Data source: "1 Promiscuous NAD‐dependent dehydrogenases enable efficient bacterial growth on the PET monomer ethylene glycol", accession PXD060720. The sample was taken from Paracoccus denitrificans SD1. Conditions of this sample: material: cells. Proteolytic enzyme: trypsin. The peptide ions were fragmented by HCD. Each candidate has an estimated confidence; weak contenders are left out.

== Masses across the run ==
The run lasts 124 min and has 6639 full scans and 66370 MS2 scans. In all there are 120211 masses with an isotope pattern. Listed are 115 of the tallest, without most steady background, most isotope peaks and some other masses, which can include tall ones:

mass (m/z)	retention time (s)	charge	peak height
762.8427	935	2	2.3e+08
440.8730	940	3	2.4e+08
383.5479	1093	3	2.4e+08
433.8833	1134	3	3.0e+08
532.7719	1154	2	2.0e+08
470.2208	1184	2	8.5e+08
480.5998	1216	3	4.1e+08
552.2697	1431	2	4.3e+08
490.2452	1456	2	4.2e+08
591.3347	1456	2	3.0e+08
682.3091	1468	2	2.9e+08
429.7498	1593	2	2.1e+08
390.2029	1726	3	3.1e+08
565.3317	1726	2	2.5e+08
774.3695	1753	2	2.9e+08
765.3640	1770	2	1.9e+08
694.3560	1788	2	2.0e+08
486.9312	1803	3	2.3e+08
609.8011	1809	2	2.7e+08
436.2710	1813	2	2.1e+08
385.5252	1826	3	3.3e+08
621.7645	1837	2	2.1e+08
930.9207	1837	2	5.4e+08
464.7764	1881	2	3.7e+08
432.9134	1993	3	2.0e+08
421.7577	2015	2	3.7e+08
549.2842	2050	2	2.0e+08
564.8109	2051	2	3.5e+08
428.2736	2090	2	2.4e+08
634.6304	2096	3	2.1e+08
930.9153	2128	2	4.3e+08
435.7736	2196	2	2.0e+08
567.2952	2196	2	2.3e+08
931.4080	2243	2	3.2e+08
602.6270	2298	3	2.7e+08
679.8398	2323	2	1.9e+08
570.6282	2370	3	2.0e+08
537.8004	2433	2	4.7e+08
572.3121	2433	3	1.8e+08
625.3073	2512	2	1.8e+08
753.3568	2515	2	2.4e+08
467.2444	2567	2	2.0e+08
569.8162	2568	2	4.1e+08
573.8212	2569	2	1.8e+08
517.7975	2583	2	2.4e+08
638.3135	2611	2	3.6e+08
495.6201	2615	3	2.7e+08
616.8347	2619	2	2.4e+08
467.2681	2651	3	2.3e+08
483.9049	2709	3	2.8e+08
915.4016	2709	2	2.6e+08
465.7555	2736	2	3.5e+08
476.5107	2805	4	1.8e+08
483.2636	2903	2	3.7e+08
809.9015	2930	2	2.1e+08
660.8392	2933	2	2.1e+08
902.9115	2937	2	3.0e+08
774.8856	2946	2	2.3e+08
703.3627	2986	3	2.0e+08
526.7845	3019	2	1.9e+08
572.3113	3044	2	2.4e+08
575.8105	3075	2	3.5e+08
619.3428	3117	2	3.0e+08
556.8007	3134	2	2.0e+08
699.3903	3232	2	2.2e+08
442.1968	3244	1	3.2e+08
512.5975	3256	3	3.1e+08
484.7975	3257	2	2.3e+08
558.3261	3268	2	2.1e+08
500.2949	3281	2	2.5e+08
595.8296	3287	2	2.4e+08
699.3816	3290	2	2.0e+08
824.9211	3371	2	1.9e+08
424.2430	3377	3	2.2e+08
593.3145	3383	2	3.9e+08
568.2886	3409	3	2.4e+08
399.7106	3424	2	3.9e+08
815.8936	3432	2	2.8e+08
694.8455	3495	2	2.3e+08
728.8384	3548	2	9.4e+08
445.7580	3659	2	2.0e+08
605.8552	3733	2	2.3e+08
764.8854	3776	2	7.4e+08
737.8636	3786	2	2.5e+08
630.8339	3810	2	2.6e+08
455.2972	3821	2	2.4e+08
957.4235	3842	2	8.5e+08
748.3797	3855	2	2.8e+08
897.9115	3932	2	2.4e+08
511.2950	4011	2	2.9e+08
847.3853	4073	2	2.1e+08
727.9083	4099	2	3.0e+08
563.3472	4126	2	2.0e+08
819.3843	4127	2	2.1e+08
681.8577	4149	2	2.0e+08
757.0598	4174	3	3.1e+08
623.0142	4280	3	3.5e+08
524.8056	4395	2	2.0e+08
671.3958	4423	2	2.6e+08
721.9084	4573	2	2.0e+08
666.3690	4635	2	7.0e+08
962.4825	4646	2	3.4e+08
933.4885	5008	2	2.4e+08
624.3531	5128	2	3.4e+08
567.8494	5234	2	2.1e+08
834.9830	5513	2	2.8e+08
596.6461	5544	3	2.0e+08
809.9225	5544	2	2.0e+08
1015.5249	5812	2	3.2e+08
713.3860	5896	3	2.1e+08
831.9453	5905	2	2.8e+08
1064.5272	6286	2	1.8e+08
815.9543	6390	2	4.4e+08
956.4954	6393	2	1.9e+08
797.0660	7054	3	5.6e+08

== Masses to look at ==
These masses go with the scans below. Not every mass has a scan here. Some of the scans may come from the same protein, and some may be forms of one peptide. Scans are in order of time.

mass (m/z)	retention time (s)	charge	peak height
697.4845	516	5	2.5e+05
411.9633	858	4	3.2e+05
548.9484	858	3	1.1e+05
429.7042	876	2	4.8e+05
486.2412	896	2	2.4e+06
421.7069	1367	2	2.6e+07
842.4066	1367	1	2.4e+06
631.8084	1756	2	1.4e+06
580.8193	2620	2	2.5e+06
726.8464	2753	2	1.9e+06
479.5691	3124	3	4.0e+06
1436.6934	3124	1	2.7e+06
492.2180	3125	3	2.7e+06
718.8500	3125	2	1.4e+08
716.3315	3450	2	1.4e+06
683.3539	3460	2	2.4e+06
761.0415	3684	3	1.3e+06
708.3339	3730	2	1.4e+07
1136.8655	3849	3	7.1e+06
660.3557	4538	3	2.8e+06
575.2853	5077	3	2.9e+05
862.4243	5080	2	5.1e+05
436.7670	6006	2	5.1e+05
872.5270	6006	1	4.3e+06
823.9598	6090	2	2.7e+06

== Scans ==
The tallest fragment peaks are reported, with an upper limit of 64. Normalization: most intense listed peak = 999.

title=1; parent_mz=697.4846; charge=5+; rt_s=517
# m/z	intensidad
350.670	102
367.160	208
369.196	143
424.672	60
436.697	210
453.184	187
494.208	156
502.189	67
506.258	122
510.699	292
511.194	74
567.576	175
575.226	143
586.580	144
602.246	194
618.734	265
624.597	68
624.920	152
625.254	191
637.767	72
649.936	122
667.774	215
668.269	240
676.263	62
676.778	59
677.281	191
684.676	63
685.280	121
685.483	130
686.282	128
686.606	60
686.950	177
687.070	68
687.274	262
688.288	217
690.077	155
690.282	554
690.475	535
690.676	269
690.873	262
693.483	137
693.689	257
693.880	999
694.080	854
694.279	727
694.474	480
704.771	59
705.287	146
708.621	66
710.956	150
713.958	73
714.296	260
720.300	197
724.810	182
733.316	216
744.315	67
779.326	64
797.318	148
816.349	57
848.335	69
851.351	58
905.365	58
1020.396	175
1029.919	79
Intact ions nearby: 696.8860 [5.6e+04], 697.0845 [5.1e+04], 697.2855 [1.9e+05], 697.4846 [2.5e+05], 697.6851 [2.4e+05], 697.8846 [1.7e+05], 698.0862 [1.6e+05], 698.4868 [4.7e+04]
Ion assignments: nothing assigned
Possible sequences: unidentified

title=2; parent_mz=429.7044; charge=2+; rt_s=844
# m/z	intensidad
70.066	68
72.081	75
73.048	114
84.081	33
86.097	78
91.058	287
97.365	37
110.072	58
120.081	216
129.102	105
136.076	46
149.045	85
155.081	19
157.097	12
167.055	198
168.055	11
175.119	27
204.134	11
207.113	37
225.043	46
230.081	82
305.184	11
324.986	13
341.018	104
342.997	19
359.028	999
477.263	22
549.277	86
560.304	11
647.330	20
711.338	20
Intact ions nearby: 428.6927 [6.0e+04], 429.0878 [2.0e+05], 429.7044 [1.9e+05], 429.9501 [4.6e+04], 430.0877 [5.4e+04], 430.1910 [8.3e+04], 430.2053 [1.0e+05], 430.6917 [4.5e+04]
Ion assignments: 120.081 = imm. F; 129.102 = y_1-H2O; 207.113 = a_2; 84.081 = imm. K-NH3; 477.263 = y_5; 711.338 = y_7; 204.134 = y_2; 305.184 = y_3; 560.304 = y_6-CH4SO
Possible sequences: {"FSM[+15.9949]TATGK": "probable, 90%"}

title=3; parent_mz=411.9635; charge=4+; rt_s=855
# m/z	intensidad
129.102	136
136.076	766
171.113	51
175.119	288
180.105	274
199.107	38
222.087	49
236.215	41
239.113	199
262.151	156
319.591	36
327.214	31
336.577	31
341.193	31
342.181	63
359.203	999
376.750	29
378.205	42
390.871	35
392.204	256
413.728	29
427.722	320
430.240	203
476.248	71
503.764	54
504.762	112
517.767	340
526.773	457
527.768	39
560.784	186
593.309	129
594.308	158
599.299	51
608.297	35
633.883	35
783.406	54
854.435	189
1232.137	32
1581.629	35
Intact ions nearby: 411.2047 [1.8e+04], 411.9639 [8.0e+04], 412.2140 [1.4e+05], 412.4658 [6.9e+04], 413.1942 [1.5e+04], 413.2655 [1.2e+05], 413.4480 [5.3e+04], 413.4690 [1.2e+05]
Ion assignments: 359.203 = y_3; 136.076 = imm. Y; 526.773 = b_10^2; 517.767 = b_10-H2O^2; 427.722 = b_8^2; 175.119 = y_1; 180.105 = y_3^2; 392.204 = b_7^2; 430.240 = y_4; 239.113 = b_2; 854.435 = b_8; 262.151 = y_2; 593.309 = y_5; 476.248 = b_9^2; 342.181 = y_3-NH3; 783.406 = b_7; 171.113 = internal-PT-CO; 599.299 = b_11-H2O^2; 199.107 = internal-PT; 341.193 = y_3-H2O
Possible sequences: {"THGRPPHAPTYAPSR": "confident, 99%"}

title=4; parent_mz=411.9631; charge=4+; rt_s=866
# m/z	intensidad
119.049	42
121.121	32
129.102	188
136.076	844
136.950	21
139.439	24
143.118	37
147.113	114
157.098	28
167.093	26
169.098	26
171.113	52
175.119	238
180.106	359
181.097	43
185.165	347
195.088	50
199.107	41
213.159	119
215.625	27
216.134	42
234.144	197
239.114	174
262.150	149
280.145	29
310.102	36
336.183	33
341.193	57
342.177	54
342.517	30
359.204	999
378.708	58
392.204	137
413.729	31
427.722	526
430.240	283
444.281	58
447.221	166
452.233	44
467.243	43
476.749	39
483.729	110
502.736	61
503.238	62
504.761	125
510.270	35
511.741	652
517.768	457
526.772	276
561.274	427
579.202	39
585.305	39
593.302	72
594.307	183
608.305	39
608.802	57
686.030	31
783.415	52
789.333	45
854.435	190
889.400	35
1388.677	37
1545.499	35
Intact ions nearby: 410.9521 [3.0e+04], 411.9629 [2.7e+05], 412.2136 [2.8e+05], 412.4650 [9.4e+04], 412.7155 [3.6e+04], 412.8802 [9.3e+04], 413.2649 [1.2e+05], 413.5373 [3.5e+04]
Same precursor as scan 3 and at about the same time. The peaks in common include that scan's b_8^2, b_10^2, y_1, y_2, y_3, y_3^2, y_4 and y_5.
Ion assignments: 359.204 = y_3; 136.076 = imm. Y; 427.722 = b_8^2; 517.768 = b_10-H2O^2; 180.106 = y_3^2; 430.240 = y_4; 526.772 = b_10^2; 175.119 = y_1; 854.435 = b_8; 239.114 = b_2; 262.150 = y_2; 392.204 = b_7^2; 593.302 = y_5; 608.802 = b_11^2 isotope; 341.193 = y_3-H2O; 342.177 = y_3-NH3; 171.113 = internal-PT-CO; 195.088 = internal-HG; 452.233 = b_4; 181.097 = internal-PT-H2O; 467.243 = b_9-H2O^2; 199.107 = internal-PT; 608.305 = b_11^2; 215.625 = y_4^2; 167.093 = internal-HG-CO; 169.098 = internal-AP
Possible sequences: {"THGRPPHAPTYAPSR": "confident, 99%"}

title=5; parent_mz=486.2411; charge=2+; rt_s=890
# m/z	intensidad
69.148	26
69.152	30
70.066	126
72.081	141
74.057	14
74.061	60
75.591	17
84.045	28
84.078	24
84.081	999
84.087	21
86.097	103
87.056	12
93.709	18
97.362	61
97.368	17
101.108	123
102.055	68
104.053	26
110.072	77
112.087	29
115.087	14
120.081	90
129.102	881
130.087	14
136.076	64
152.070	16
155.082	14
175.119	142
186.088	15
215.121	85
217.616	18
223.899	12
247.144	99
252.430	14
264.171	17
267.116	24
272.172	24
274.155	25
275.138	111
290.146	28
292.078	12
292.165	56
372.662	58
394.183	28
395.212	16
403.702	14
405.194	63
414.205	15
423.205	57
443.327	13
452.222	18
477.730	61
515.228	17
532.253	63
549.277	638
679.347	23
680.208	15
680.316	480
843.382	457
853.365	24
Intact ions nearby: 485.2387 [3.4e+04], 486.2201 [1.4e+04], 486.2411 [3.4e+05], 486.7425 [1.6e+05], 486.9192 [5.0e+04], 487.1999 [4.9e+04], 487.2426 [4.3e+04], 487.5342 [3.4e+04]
Ion assignments: 84.081 = imm. K-NH3; 549.277 = y_4; 680.316 = y_5; 843.382 = y_6; 175.119 = y_1; 70.066 = imm. P; 101.108 = a_1; 275.138 = y_4^2; 136.076 = imm. Y; 532.253 = y_4-NH3; 405.194 = b_3-H2O; 477.730 = precursor-NH3^2; 423.205 = b_3; 292.165 = b_2; 112.087 = imm. R-NH3; 104.053 = imm. M; 274.155 = b_2-H2O; 452.222 = y_3; 264.171 = a_2; 395.212 = a_3; 87.056 = imm. N
Possible sequences: {"KYMPYNR": "confident, 99%"}

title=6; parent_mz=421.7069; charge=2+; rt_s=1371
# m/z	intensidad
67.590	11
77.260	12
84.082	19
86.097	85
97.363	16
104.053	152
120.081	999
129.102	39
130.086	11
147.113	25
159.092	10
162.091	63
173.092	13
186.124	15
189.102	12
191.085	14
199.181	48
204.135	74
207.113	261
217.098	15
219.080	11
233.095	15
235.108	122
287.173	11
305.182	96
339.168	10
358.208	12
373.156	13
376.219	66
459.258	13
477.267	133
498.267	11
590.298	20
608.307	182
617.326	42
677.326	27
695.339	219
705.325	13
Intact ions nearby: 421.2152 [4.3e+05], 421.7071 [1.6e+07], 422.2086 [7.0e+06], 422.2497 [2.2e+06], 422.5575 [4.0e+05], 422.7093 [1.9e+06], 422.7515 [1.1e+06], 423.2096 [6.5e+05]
Against scan 2, the neutral mass is about 16.00 Da lighter. Shared peaks include that scan's y_2, y_3 and y_5. Moved by the same mass: that scan's y_7 to 695.339.
Ion assignments: 120.081 = imm. F; 207.113 = a_2; 695.339 = y_7; 608.307 = y_6; 104.053 = imm. M; 477.267 = y_5; 235.108 = b_2; 305.182 = y_3; 204.135 = y_2; 376.219 = y_4; 129.102 = y_1-H2O; 677.326 = y_7-H2O; 147.113 = y_1; 590.298 = y_6-H2O; 84.082 = imm. K-NH3; 233.095 = internal-MT; 186.124 = y_2-H2O; 217.098 = b_2-H2O; 191.085 = internal-SM-CO; 459.258 = y_5-H2O; 173.092 = internal-TA; 358.208 = y_4-H2O; 219.080 = internal-SM; 287.173 = y_3-H2O; 130.086 = y_1-NH3; 339.168 = y_7-H2O^2
Possible sequences: {"FSMTATGK": "confident, 99%"}

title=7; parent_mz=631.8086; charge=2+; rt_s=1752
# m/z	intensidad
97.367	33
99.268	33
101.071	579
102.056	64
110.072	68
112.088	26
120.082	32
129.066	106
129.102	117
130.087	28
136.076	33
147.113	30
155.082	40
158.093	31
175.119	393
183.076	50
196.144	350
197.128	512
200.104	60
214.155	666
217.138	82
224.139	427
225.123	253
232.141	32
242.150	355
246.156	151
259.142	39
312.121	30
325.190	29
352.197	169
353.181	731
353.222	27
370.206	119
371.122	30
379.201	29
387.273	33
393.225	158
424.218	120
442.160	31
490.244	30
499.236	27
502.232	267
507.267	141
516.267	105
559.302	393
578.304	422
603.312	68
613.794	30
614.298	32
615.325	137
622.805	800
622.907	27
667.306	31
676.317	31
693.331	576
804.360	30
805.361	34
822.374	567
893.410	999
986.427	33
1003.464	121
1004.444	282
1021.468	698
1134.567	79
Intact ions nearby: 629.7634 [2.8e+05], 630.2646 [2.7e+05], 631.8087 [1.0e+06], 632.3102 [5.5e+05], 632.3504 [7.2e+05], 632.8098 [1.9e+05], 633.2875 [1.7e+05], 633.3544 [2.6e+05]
Ion assignments: 893.410 = y_8; 622.805 = precursor-H2O^2; 353.181 = b_3-NH3; 1021.468 = y_9; 214.155 = a_2; 101.071 = a_1; 693.331 = y_6; 822.374 = y_7; 224.139 = b_2-H2O; 578.304 = y_5; 175.119 = y_1; 242.150 = b_2; 1004.444 = y_9-NH3; 502.232 = y_9-H2O^2; 225.123 = b_2-NH3; 352.197 = b_3-H2O; 393.225 = y_3; 246.156 = y_2; 507.267 = y_4; 1003.464 = y_9-H2O; 424.218 = b_4-NH3; 370.206 = b_3; 102.056 = imm. E; 200.104 = internal-QA; 120.082 = imm. F; 158.093 = y_1-NH3; 667.306 = b_6-H2O; 804.360 = y_7-H2O; 490.244 = y_4-NH3; 112.088 = imm. R-NH3
Possible sequences: {"QLQAEDANFAR": "confident, 99%"}

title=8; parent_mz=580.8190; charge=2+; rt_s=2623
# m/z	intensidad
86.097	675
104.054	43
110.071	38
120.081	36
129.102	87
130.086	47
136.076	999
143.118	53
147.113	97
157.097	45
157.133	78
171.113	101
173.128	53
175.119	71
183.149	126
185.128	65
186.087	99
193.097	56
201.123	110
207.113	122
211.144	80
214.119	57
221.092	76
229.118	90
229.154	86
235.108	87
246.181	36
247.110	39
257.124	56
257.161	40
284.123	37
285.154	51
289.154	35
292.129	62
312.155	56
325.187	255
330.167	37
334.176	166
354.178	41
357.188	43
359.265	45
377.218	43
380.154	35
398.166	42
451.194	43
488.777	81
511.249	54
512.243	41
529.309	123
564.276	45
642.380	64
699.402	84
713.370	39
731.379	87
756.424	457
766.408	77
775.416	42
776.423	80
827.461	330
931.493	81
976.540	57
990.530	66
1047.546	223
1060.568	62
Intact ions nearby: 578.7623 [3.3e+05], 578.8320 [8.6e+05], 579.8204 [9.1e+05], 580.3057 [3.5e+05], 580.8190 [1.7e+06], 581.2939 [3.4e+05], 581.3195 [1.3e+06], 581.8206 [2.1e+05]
Ion assignments: 136.076 = imm. Y; 86.097 = imm. L/I; 756.424 = y_8; 827.461 = y_9; 1047.546 = y_11; 334.176 = b_3; 207.113 = internal-YA-CO; 201.123 = internal-DI-CO; 171.113 = b_2; 186.087 = internal-AGG; 147.113 = y_1; 229.118 = internal-DI; 235.108 = internal-YA; 129.102 = y_1-H2O; 229.154 = y_2-NH3; 699.402 = y_7; 221.092 = internal-GY; 990.530 = y_10; 642.380 = y_6; 292.129 = internal-GYA; 193.097 = internal-GY-CO; 143.118 = a_2; 130.086 = y_1-NH3; 359.265 = y_3; 284.123 = internal-PAD; 246.181 = y_2
Possible sequences: {"IGYAGGPADIVK": "confident, 99%"}

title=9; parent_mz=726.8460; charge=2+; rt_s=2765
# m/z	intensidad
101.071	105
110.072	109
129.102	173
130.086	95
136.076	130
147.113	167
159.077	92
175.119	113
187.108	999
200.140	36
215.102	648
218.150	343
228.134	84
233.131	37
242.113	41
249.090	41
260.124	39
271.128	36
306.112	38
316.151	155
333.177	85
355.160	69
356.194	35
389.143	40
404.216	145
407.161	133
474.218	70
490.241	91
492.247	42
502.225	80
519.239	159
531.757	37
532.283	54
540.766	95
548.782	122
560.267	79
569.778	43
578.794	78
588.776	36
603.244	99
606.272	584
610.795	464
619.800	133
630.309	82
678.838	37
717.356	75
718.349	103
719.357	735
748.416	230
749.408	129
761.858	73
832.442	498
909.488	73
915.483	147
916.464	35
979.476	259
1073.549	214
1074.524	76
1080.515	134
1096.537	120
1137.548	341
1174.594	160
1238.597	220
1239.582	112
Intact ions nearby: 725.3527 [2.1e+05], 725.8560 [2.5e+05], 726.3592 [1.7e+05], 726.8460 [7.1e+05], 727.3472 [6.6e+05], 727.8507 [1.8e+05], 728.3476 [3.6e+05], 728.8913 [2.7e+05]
Ion assignments: 187.108 = a_2; 719.357 = y_7; 215.102 = b_2; 606.272 = y_6; 832.442 = y_8; 610.795 = y_12-H2O^2; 218.150 = y_2; 1137.548 = y_11; 979.476 = y_9; 1238.597 = y_12; 1073.549 = y_11-CH4SO; 129.102 = y_1-H2O; 147.113 = y_1; 1174.594 = y_12-CH4SO; 519.239 = y_5; 316.151 = b_3; 915.483 = y_9-CH4SO; 404.216 = y_4; 1080.515 = y_10; 619.800 = y_12^2; 407.161 = internal-TGTM[+15.9949]; 603.244 = b_6-H2O; 130.086 = y_1-NH3; 540.766 = y_10^2; 159.077 = internal-TG; 490.241 = y_9^2; 333.177 = y_3; 560.267 = y_11-H2O^2; 474.218 = b_5; 355.160 = b_4-H2O; 242.113 = internal-TGT-H2O; 249.090 = internal-TM[+15.9949]; 260.124 = internal-TGT; 306.112 = internal-GTM[+15.9949]; 531.757 = y_10-H2O^2; 200.140 = y_2-H2O
Possible sequences: {"DVTGTM[+15.9949]ILSDADAK": "confident, 99%"}

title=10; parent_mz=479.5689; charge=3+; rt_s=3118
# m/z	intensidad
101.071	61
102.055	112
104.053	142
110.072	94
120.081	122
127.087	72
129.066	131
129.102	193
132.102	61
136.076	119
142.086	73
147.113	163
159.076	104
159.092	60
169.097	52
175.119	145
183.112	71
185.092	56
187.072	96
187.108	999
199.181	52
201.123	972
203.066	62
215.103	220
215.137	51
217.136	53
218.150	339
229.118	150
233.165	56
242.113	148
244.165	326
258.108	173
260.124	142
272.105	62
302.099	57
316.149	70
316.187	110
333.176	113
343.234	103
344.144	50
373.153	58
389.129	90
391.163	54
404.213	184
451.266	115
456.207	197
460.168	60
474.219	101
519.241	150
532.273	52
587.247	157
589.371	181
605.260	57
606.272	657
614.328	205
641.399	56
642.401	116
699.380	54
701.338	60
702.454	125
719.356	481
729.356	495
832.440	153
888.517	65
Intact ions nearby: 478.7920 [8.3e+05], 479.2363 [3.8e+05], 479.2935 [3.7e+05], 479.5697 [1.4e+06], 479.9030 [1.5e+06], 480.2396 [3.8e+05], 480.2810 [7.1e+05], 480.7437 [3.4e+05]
Against scan 9, the neutral mass is about 15.99 Da lighter. The peaks in common include that scan's y_1, y_2, y_3, y_4, y_5, y_6, y_7 and y_8.
Ion assignments: 187.108 = a_2; 201.123 = y_2-NH3; 606.272 = y_6; 719.356 = y_7; 218.150 = y_2; 215.103 = b_2; 456.207 = b_5-H2O; 129.102 = y_1-H2O; 404.213 = y_4; 258.108 = internal-ADA; 147.113 = y_1; 587.247 = b_6-H2O; 832.440 = y_8; 519.241 = y_5; 260.124 = y_5^2; 104.053 = imm. M; 333.176 = y_3; 159.076 = internal-TG; 474.219 = b_5; 187.072 = internal-DA; 389.129 = internal-SDAD; 316.149 = b_3; 203.066 = internal-SD; 302.099 = internal-DAD; 605.260 = b_6; 391.163 = internal-TGTM
Possible sequences: {"DVTGTMILSDADAK": "confident, 99%"}

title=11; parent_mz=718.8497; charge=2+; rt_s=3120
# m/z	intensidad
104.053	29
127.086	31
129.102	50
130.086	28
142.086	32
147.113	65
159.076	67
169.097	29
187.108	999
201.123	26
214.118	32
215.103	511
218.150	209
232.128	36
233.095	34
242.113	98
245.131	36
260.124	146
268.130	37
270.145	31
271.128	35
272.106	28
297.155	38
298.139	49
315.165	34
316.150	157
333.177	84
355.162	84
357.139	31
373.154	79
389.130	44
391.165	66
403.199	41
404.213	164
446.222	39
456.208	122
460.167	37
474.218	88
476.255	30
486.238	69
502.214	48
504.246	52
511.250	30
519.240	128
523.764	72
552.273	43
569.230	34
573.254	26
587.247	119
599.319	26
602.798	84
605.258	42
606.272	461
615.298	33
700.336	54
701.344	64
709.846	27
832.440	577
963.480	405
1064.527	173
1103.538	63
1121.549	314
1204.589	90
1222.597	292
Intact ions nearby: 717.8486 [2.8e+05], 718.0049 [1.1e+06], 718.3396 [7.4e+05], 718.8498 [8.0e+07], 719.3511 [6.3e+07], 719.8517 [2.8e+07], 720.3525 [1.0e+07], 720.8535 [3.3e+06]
The same neutral mass as scan 10, in a different charge state and at about the same time. The peaks in common include that scan's b_6, y_1, y_2, y_3, y_4, y_5, y_6 and y_8.
Ion assignments: 187.108 = a_2; 832.440 = y_8; 215.103 = b_2; 606.272 = y_6; 963.480 = y_9; 1121.549 = y_11; 1222.597 = y_12; 218.150 = y_2; 1064.527 = y_10; 404.213 = y_4; 316.150 = b_3; 260.124 = internal-TGT; 519.240 = y_5; 456.208 = b_5-H2O; 587.247 = b_6-H2O; 242.113 = internal-TGT-H2O; 1204.589 = y_12-H2O; 474.218 = b_5; 333.177 = y_3; 602.798 = y_12-H2O^2; 355.162 = b_4-H2O; 523.764 = y_10-H2O^2; 159.076 = internal-TG; 391.165 = internal-TGTM; 147.113 = y_1; 701.344 = y_7-H2O; 1103.538 = y_11-H2O; 700.336 = b_7-H2O; 129.102 = y_1-H2O; 298.139 = b_3-H2O; 502.214 = y_5-NH3; 389.130 = internal-SDAD; 552.273 = y_11-H2O^2; 605.258 = b_6; 403.199 = internal-GTMI; 446.222 = a_5; 245.131 = internal-MI; 315.165 = y_3-H2O; 233.095 = internal-TM; 104.053 = imm. M; 130.086 = y_1-NH3; 709.846 = precursor-H2O^2; 201.123 = y_2-NH3
Possible sequences: {"DVTGTMILSDADAK": "confident, 99%"}

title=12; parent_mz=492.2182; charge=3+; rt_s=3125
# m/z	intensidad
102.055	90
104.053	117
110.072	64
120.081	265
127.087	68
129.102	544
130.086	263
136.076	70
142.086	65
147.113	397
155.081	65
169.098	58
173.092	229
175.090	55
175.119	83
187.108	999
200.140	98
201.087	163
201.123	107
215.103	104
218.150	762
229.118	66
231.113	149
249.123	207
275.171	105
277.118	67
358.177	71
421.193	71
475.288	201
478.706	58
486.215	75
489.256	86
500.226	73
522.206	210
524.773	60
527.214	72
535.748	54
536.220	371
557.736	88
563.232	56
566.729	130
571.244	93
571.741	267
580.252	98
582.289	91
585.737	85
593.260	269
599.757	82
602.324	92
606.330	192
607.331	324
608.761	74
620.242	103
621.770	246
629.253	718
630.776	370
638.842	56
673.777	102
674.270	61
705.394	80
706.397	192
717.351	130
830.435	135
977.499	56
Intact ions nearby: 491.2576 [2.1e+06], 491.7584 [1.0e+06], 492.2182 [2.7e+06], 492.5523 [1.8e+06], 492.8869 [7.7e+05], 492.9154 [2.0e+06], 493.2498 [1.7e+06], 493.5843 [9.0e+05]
Ion assignments: 187.108 = a_2; 218.150 = y_2; 129.102 = y_1-H2O; 147.113 = y_1; 630.776 = y_12^2; 571.741 = y_11-NH3^2; 130.086 = y_1-NH3; 621.770 = y_12-H2O^2; 104.053 = imm. M; 201.123 = y_2-NH3; 215.103 = b_2; 200.140 = y_2-H2O; 580.252 = y_11^2; 571.244 = y_11-H2O^2; 486.215 = precursor-H2O^3
Possible sequences: {"DVTGTMILSDADAK with a calcium ion in place of two protons (+37.947 Da) (unlocalised)": "possible, 40%", "other": "possible, 60%"}

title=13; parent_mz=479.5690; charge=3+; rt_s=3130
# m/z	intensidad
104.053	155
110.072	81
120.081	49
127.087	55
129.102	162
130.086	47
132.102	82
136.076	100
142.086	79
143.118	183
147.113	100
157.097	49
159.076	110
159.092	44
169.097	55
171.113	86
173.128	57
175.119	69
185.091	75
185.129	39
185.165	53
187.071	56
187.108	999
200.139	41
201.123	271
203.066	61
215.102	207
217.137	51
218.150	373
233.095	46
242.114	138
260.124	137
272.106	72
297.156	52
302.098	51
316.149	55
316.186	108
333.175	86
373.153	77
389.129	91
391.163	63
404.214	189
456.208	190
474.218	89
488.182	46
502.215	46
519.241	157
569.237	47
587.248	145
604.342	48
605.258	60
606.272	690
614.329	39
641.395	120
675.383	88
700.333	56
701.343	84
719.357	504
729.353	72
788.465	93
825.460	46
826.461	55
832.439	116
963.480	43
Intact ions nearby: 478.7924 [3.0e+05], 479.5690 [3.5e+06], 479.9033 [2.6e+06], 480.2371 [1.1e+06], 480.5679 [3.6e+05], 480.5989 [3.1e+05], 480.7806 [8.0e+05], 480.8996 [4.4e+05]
The same precursor as scan 10 and at about the same time. Recurring here: that scan's y_2, y_3, y_4, y_5, y_5^2, y_6, y_7 and y_8.
Ion assignments: 187.108 = a_2; 606.272 = y_6; 719.357 = y_7; 218.150 = y_2; 201.123 = y_2-NH3; 215.102 = b_2; 456.208 = b_5-H2O; 404.214 = y_4; 129.102 = y_1-H2O; 519.241 = y_5; 104.053 = imm. M; 587.248 = b_6-H2O; 260.124 = y_5^2; 832.439 = y_8; 159.076 = internal-TG; 147.113 = y_1; 389.129 = internal-SDAD; 474.218 = b_5; 333.175 = y_3; 701.343 = y_7-H2O; 391.163 = internal-TGTM; 203.066 = internal-SD; 605.258 = b_6; 187.071 = internal-DA; 700.333 = b_7-H2O; 316.149 = b_3; 302.098 = internal-DAD; 130.086 = y_1-NH3; 233.095 = internal-TM; 502.215 = y_5-NH3; 963.480 = y_9; 200.139 = y_2-H2O
Possible sequences: {"DVTGTMILSDADAK": "confident, 99%"}

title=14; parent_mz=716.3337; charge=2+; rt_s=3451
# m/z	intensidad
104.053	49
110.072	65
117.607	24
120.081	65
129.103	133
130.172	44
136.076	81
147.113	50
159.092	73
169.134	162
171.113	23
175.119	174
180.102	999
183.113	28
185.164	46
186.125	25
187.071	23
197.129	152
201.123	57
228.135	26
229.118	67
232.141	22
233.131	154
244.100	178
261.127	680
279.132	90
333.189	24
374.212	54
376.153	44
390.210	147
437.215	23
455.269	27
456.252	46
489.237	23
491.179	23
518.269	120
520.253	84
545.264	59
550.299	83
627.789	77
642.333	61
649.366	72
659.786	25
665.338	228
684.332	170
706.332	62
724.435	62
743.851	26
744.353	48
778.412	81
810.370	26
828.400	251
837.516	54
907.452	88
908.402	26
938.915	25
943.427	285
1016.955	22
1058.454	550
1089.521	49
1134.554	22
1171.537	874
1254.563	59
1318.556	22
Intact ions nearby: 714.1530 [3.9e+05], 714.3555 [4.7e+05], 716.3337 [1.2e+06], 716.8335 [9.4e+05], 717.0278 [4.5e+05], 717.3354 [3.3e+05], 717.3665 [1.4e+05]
Ion assignments: 1171.537 = y_10; 261.127 = b_2; 1058.454 = y_9; 943.427 = y_8; 828.400 = y_7; 665.338 = y_6; 175.119 = y_1; 684.332 = precursor-CH4SO^2; 233.131 = a_2; 197.129 = b_2-CH4SO; 390.210 = y_4; 518.269 = y_5; 136.076 = imm. Y; 627.789 = y_11-CH4SO^2; 229.118 = internal-ID; 120.081 = imm. F; 201.123 = internal-ID-CO; 374.212 = b_3; 104.053 = imm. M; 376.153 = internal-M[+15.9949]ID; 659.786 = y_11^2; 333.189 = y_3; 489.237 = b_4; 491.179 = internal-M[+15.9949]IDD
Possible sequences: {"IM[+15.9949]IDDYFQGGTR": "confident, 99%"}

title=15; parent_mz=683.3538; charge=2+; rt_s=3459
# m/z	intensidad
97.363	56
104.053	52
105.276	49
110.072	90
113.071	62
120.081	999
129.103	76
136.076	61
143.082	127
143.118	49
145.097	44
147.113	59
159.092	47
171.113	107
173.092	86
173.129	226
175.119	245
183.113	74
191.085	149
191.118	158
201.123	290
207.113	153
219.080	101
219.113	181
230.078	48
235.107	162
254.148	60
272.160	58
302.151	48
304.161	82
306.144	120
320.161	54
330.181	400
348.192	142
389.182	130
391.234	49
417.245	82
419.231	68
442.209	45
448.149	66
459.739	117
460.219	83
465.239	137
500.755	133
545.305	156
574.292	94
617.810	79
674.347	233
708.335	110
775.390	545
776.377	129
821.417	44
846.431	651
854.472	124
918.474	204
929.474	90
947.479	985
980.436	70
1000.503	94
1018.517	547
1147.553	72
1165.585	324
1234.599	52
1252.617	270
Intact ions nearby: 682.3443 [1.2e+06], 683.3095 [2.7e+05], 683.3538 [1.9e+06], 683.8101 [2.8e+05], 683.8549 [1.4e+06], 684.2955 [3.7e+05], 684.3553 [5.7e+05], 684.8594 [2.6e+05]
Ion assignments: 120.081 = imm. F; 947.479 = y_8; 846.431 = y_7; 1018.517 = y_9; 775.390 = y_6; 330.181 = b_3-H2O; 1165.585 = y_10; 201.123 = b_2; 1252.617 = y_11; 175.119 = y_1; 674.347 = y_5; 173.129 = a_2; 219.113 = internal-FA; 235.107 = internal-SF; 191.118 = internal-FA-CO; 545.305 = y_4; 207.113 = internal-SF-CO; 348.192 = b_3; 465.239 = y_8-H2O^2; 500.755 = y_9-H2O^2; 306.144 = internal-SFA; 574.292 = y_10-H2O^2; 1000.503 = y_9-H2O; 929.474 = y_8-H2O; 173.092 = internal-AT; 304.161 = y_2; 417.245 = y_3; 617.810 = y_11-H2O^2; 183.113 = b_2-H2O; 419.231 = b_4; 320.161 = internal-FAT; 1234.599 = y_11-H2O; 391.234 = a_4; 302.151 = internal-FAT-H2O; 145.097 = internal-AT-CO
Possible sequences: {"ISFATATEQLER": "confident, 99%"}

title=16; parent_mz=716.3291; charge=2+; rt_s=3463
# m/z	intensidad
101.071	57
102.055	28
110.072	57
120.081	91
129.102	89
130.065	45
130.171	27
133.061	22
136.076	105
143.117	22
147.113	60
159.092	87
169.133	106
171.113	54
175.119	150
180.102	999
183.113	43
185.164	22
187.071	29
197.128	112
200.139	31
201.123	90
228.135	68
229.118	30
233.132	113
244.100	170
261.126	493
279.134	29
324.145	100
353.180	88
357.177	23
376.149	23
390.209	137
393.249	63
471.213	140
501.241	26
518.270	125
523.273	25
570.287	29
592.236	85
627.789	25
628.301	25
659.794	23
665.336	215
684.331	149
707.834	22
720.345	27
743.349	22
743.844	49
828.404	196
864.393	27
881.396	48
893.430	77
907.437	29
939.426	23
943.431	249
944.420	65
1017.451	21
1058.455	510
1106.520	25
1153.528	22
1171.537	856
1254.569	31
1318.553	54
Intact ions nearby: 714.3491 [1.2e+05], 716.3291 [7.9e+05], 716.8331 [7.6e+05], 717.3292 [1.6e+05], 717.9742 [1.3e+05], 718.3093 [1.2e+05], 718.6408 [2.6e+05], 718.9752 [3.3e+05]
The same precursor as scan 14 and at about the same time. The peaks in common include scan 14's y_4, y_5, y_6, y_7, y_8, y_9, y_10 and y_11^2.
Ion assignments: 1171.537 = y_10; 1058.455 = y_9; 261.126 = b_2; 943.431 = y_8; 665.336 = y_6; 828.404 = y_7; 175.119 = y_1; 684.331 = precursor-CH4SO^2; 390.209 = y_4; 518.270 = y_5; 233.132 = a_2; 197.128 = b_2-CH4SO; 136.076 = imm. Y; 120.081 = imm. F; 201.123 = internal-ID-CO; 101.071 = imm. Q; 1318.553 = y_11; 1254.569 = y_11-CH4SO; 229.118 = internal-ID; 501.241 = y_5-NH3; 627.789 = y_11-CH4SO^2; 659.794 = y_11^2; 1153.528 = y_10-H2O
Possible sequences: {"IM[+15.9949]IDDYFQGGTR": "confident, 99%"}

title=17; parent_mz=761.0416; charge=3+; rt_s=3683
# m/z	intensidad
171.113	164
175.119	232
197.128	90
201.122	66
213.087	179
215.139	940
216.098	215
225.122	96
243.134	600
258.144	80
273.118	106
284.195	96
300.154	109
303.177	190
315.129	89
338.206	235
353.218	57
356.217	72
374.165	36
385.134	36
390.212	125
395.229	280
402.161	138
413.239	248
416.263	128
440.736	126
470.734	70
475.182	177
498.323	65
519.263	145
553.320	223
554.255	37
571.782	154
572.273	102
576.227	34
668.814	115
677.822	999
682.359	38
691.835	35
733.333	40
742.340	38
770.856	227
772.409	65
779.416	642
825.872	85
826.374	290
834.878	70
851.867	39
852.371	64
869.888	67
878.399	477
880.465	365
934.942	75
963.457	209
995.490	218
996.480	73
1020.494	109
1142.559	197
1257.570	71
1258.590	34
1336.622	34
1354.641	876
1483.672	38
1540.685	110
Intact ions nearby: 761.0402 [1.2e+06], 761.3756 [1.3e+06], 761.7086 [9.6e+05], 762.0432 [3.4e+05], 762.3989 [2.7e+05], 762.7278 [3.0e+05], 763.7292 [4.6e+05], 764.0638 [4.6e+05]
Ion assignments: 677.822 = y_11^2; 215.139 = a_2; 1354.641 = y_11; 779.416 = y_6; 243.134 = b_2; 878.399 = y_15^2; 880.465 = y_7; 826.374 = y_14-NH3^2; 395.229 = b_4-H2O; 413.239 = b_4; 338.206 = b_3-H2O; 175.119 = y_1; 770.856 = y_13^2; 553.320 = y_4; 995.490 = y_8; 216.098 = internal-SQ; 963.457 = y_17^2; 1142.559 = y_9; 303.177 = y_2; 213.087 = internal-PD; 475.182 = internal-PDFD; 171.113 = internal-IG; 571.782 = y_9^2; 402.161 = internal-SQGE; 416.263 = y_3; 440.736 = y_7^2; 390.212 = y_6^2; 668.814 = y_11-H2O^2; 1540.685 = y_13; 273.118 = internal-SQG; 284.195 = internal-IIG; 225.122 = b_2-H2O; 315.129 = internal-QGE; 825.872 = y_14-H2O^2; 258.144 = internal-GLS; 934.942 = y_16^2; 356.217 = b_3; 1257.570 = y_10; 834.878 = y_14^2; 869.888 = y_15-NH3^2; 201.122 = internal-LS; 733.333 = y_12-H2O^2; 682.359 = y_5; 742.340 = y_12^2; 1483.672 = y_12; 576.227 = internal-PDFDT; 1336.622 = y_11-H2O
Possible sequences: {"EIIGLSQGEPDFDTPEHIQR": "confident, 99%"}

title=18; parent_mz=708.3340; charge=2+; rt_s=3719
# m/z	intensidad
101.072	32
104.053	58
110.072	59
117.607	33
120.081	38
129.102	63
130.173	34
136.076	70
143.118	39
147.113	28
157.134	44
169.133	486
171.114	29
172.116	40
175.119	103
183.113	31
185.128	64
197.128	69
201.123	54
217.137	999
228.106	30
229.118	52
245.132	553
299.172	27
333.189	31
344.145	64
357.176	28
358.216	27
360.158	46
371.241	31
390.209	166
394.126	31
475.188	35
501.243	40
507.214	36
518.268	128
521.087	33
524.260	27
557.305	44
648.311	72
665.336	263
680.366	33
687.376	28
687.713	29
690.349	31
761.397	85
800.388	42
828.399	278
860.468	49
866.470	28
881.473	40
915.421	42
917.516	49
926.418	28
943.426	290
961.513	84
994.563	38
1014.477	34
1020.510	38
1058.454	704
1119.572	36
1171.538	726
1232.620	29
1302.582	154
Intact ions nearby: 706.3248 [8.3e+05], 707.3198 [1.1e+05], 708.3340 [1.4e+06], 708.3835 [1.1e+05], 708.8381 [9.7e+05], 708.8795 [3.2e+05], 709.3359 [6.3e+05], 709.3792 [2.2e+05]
Relative to scan 16, this peptide measures about 15.99 Da lighter. The peaks in common include scan 16's y_1, y_4, y_5, y_6, y_7, y_8, y_9 and y_10. Moved by the same mass: that scan's b_2 to 245.132, y_11 to 1302.582.
Ion assignments: 217.137 = a_2; 1171.538 = y_10; 1058.454 = y_9; 245.132 = b_2; 943.426 = y_8; 828.399 = y_7; 665.336 = y_6; 390.209 = y_4; 1302.582 = y_11; 518.268 = y_5; 175.119 = y_1; 648.311 = y_6-NH3; 136.076 = imm. Y; 344.145 = internal-IDD; 104.053 = imm. M; 201.123 = internal-ID-CO; 229.118 = internal-ID; 360.158 = internal-MID; 501.243 = y_5-NH3; 120.081 = imm. F; 475.188 = internal-MIDD; 101.072 = imm. Q; 394.126 = internal-DDY; 333.189 = y_3; 358.216 = b_3
Possible sequences: {"IMIDDYFQGGTR": "confident, 99%"}
Looks chimeric with: GNELKPEIIIVDQDGEPVR/3 at m/z 707.71, with 371.241 = y_3; 557.305 = y_5; 800.388 = y_7; 881.473 = b_8; 915.421 = y_8; 994.563 = b_9

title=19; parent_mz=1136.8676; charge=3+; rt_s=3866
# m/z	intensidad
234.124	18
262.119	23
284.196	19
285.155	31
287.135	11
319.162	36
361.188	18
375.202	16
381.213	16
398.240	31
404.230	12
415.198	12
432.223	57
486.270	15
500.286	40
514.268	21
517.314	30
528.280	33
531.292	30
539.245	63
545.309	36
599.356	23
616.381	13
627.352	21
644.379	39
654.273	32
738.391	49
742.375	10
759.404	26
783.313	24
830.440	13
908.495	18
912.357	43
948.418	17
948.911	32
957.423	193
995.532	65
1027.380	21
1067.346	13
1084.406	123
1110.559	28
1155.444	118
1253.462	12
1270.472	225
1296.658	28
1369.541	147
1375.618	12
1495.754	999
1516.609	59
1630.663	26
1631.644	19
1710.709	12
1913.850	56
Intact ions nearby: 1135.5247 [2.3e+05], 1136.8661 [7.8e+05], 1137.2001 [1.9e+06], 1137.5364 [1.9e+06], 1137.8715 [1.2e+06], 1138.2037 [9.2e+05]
Ion assignments: nothing assigned
Possible sequences: not identified

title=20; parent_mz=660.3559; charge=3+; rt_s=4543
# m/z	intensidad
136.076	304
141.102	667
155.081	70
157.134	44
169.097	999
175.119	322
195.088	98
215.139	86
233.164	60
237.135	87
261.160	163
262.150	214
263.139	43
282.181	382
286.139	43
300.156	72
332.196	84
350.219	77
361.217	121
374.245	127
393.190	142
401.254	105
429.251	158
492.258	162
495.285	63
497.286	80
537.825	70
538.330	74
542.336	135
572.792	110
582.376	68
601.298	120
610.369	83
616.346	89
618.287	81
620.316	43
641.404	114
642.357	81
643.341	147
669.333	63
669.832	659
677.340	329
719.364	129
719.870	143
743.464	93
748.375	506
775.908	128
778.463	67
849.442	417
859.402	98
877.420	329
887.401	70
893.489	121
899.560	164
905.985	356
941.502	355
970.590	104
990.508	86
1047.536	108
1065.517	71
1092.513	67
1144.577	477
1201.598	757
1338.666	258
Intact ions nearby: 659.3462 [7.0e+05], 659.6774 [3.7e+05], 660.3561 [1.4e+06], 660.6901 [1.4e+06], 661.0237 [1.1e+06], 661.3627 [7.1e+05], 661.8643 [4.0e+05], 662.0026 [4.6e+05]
Ion assignments: 169.097 = b_2; 1201.598 = y_12; 141.102 = a_2; 669.832 = y_13^2; 748.375 = y_7; 1144.577 = y_11; 849.442 = y_16^2; 282.181 = b_3; 905.985 = y_17^2; 941.502 = y_18^2; 677.340 = y_6; 877.420 = y_8; 175.119 = y_1; 1338.666 = y_13; 262.150 = y_2; 261.160 = internal-LF; 492.258 = y_4; 429.251 = b_4; 719.870 = y_14^2 isotope; 393.190 = y_3; 542.336 = b_5; 719.364 = y_14^2; 775.908 = y_15^2; 374.245 = internal-LFL; 601.298 = y_12^2; 641.404 = b_6; 572.792 = y_11^2; 1047.536 = y_10; 401.254 = a_4; 859.402 = y_8-H2O; 195.088 = internal-HG; 616.346 = b_12^2; 237.135 = internal-VH; 990.508 = y_9; 332.196 = internal-ALF; 497.286 = internal-FLVH; 350.219 = internal-LVH; 300.156 = internal-GLE; 155.081 = internal-GP; 778.463 = b_7; 495.285 = b_10^2; 233.164 = internal-LF-CO; 620.316 = y_5
Possible sequences: {"PALFLVHGPGLEAGQVMSR": "confident, 99%"}

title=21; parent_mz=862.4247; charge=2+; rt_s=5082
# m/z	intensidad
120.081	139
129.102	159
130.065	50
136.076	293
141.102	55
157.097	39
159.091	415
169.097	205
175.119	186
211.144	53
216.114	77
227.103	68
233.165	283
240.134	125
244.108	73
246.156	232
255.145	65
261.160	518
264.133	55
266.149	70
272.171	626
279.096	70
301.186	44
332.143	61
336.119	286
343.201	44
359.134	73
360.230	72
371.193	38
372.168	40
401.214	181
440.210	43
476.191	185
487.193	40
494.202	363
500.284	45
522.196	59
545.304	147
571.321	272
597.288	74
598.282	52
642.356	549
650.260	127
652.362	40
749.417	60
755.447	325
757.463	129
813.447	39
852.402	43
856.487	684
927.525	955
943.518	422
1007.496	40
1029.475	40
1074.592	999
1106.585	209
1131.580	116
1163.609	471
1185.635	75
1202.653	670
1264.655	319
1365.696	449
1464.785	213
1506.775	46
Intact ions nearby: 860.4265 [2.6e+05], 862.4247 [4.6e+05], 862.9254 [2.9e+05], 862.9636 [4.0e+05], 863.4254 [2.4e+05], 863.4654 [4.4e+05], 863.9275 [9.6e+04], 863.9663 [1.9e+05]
Ion assignments: 1074.592 = y_10; 927.525 = y_9; 856.487 = y_8; 1202.653 = y_11; 272.171 = y_2; 642.356 = y_6; 159.091 = imm. W; 494.202 = a_4; 755.447 = y_7; 136.076 = imm. Y; 336.119 = b_3; 571.321 = y_5; 175.119 = y_1; 401.214 = y_3; 120.081 = imm. F; 650.260 = b_5; 216.114 = internal-GW-CO; 1185.635 = y_11-NH3; 359.134 = internal-DGW; 244.108 = internal-GW; 279.096 = b_2; 227.103 = internal-EP; 255.145 = y_2-NH3; 522.196 = b_4; 500.284 = y_4; 372.168 = internal-GWQ; 487.193 = internal-DGWQ; 371.193 = internal-AAVE
Possible sequences: {"YDGWQFATIAAVEPR": "confident, 99%"}
Looks chimeric with: IFVTTGYGELVALDAR/2 at m/z 862.96, with 246.156 = y_2; 261.160 = b_2; 360.230 = b_3; 545.304 = y_5; 943.518 = y_9; 1106.585 = y_10; 1163.609 = y_11; 1264.655 = y_12; 1365.696 = y_13

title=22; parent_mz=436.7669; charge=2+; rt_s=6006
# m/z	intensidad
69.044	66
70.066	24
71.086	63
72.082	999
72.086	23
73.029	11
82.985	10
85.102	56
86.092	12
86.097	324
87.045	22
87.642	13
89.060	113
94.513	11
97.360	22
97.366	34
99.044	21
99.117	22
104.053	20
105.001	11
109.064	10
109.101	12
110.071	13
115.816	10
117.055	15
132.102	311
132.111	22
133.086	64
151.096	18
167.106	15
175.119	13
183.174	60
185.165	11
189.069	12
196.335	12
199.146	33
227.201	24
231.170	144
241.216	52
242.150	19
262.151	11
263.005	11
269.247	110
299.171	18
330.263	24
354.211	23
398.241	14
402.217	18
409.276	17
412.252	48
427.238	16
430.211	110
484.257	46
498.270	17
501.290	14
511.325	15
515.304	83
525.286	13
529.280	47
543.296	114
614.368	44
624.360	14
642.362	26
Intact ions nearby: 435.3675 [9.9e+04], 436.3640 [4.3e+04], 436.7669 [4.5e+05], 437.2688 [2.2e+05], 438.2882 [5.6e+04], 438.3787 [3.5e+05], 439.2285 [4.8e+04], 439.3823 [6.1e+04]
Ion assignments: 72.082 = imm. V; 86.097 = imm. L/I; 132.102 = y_1; 231.170 = y_2; 543.296 = b_6; 430.211 = b_5; 515.304 = a_6; 614.368 = a_7; 642.362 = b_7; 104.053 = imm. M; 242.150 = internal-LGA; 299.171 = internal-GLGA; 402.217 = a_5; 624.360 = b_7-H2O; 525.286 = b_6-H2O; 189.069 = b_2
Possible sequences: {"MGLGAIVVL": "confident, 99%"}

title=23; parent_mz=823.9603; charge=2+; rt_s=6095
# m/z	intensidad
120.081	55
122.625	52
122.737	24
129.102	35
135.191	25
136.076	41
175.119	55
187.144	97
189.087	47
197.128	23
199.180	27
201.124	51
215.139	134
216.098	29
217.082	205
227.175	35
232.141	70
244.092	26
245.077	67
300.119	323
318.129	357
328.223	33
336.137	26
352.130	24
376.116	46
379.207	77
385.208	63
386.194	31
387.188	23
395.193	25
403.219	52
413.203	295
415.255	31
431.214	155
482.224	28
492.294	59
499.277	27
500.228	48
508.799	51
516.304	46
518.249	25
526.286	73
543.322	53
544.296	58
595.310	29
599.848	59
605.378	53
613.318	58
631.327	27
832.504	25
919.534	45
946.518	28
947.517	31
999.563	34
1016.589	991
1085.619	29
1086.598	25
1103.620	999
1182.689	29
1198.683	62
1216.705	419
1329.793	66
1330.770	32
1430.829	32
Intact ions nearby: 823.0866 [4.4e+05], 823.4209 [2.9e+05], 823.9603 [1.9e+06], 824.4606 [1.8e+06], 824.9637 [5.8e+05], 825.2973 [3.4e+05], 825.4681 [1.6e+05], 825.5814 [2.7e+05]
Ion assignments: 1103.620 = y_10; 1016.589 = y_9; 1216.705 = y_11; 318.129 = b_3; 300.119 = b_3-H2O; 413.203 = b_4-H2O; 217.082 = b_2; 431.214 = b_4; 215.139 = internal-TL; 187.144 = internal-TL-CO; 379.207 = y_3; 526.286 = b_5-H2O; 232.141 = y_2; 1329.793 = y_12; 385.208 = internal-LSPS; 1198.683 = y_11-H2O; 599.848 = y_11-H2O^2; 492.294 = y_4; 544.296 = b_5; 613.318 = b_6-H2O; 175.119 = y_1; 120.081 = imm. F; 605.378 = y_5; 403.219 = a_4; 201.124 = internal-LS; 508.799 = y_9^2; 189.087 = a_2; 516.304 = a_5; 919.534 = y_8; 227.175 = internal-LL; 999.563 = y_9-NH3; 328.223 = internal-TLL; 1430.829 = y_13; 415.255 = internal-TLLS; 1085.619 = y_10-H2O; 631.327 = b_6; 199.180 = internal-LL-CO; 832.504 = y_7; 1086.598 = y_10-NH3; 197.128 = internal-TL-H2O
Possible sequences: {"SETLLSPSNLLLFGR": "confident, 99%"}

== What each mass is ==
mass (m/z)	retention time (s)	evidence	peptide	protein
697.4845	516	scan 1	unknown	-
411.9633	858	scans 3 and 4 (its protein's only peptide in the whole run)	THGRPPHAPTYAPSR	Rhomboid family protein (A1B4I4) (rests on one peptide)
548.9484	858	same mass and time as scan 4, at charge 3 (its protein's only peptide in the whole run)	THGRPPHAPTYAPSR	Rhomboid family protein (A1B4I4) (rests on one peptide)
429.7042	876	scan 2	FSM[+15.9949]TATGK	rpmI
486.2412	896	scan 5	KYMPYNR	rpmI
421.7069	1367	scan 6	FSMTATGK	rpmI
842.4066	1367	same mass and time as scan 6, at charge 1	FSMTATGK	rpmI
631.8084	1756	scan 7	QLQAEDANFAR	Uncharacterized protein (A1B7P7)
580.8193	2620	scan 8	IGYAGGPADIVK	Aminotransferase (A1B7J7)
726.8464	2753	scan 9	DVTGTM[+15.9949]ILSDADAK	rpmI
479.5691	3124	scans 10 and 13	DVTGTMILSDADAK	rpmI
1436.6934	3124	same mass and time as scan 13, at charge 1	DVTGTMILSDADAK	rpmI
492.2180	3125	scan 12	DVTGTMILSDADAK with a calcium ion in place of two protons (+37.947 Da) (unlocalised) (only a guess)	rpmI, if the peptide is right
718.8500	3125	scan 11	DVTGTMILSDADAK	rpmI
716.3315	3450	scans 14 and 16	IM[+15.9949]IDDYFQGGTR	sdhD
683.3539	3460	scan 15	ISFATATEQLER	Aminotransferase (A1B7J7)
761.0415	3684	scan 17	EIIGLSQGEPDFDTPEHIQR	Aminotransferase (A1B7J7)
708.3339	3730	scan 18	IMIDDYFQGGTR	sdhD
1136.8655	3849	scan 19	unknown	-
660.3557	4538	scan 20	PALFLVHGPGLEAGQVMSR	Uncharacterized protein (A1B7P7)
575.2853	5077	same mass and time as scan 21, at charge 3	YDGWQFATIAAVEPR	Aminotransferase (A1B7J7)
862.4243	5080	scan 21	YDGWQFATIAAVEPR	Aminotransferase (A1B7J7)
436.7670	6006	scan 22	MGLGAIVVL	sdhD
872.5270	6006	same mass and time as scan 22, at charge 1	MGLGAIVVL	sdhD
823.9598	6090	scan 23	SETLLSPSNLLLFGR	Uncharacterized protein (A1B7P7)

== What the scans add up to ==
- Scans 2, 5, 6, 9, 10, 11 and 13: 3 peptides of Large ribosomal subunit protein bL35 (rpmI, A1B4C2). These scans cover residues 14-21, 43-56 and 60-66 of its 66 residues. Scan 12 may belong here too.
- Scans 7, 20 and 23: 3 peptides of Uncharacterized protein (Pden_3470, A1B7P7). These scans cover residues 2-16, 54-64 and 80-98 of its 181 residues.
- Scans 8, 15, 17 and 21: 4 peptides of Aminotransferase (Pden_3420, A1B7J7). These scans cover residues 40-59, 220-234, 256-267 and 384-395 of its 408 residues.
- Scans 14, 16, 18 and 22: 2 peptides of Succinate dehydrogenase hydrophobic membrane anchor subunit (sdhD, Q59660). These scans cover residues 85-96 and 121-129 of its 129 residues.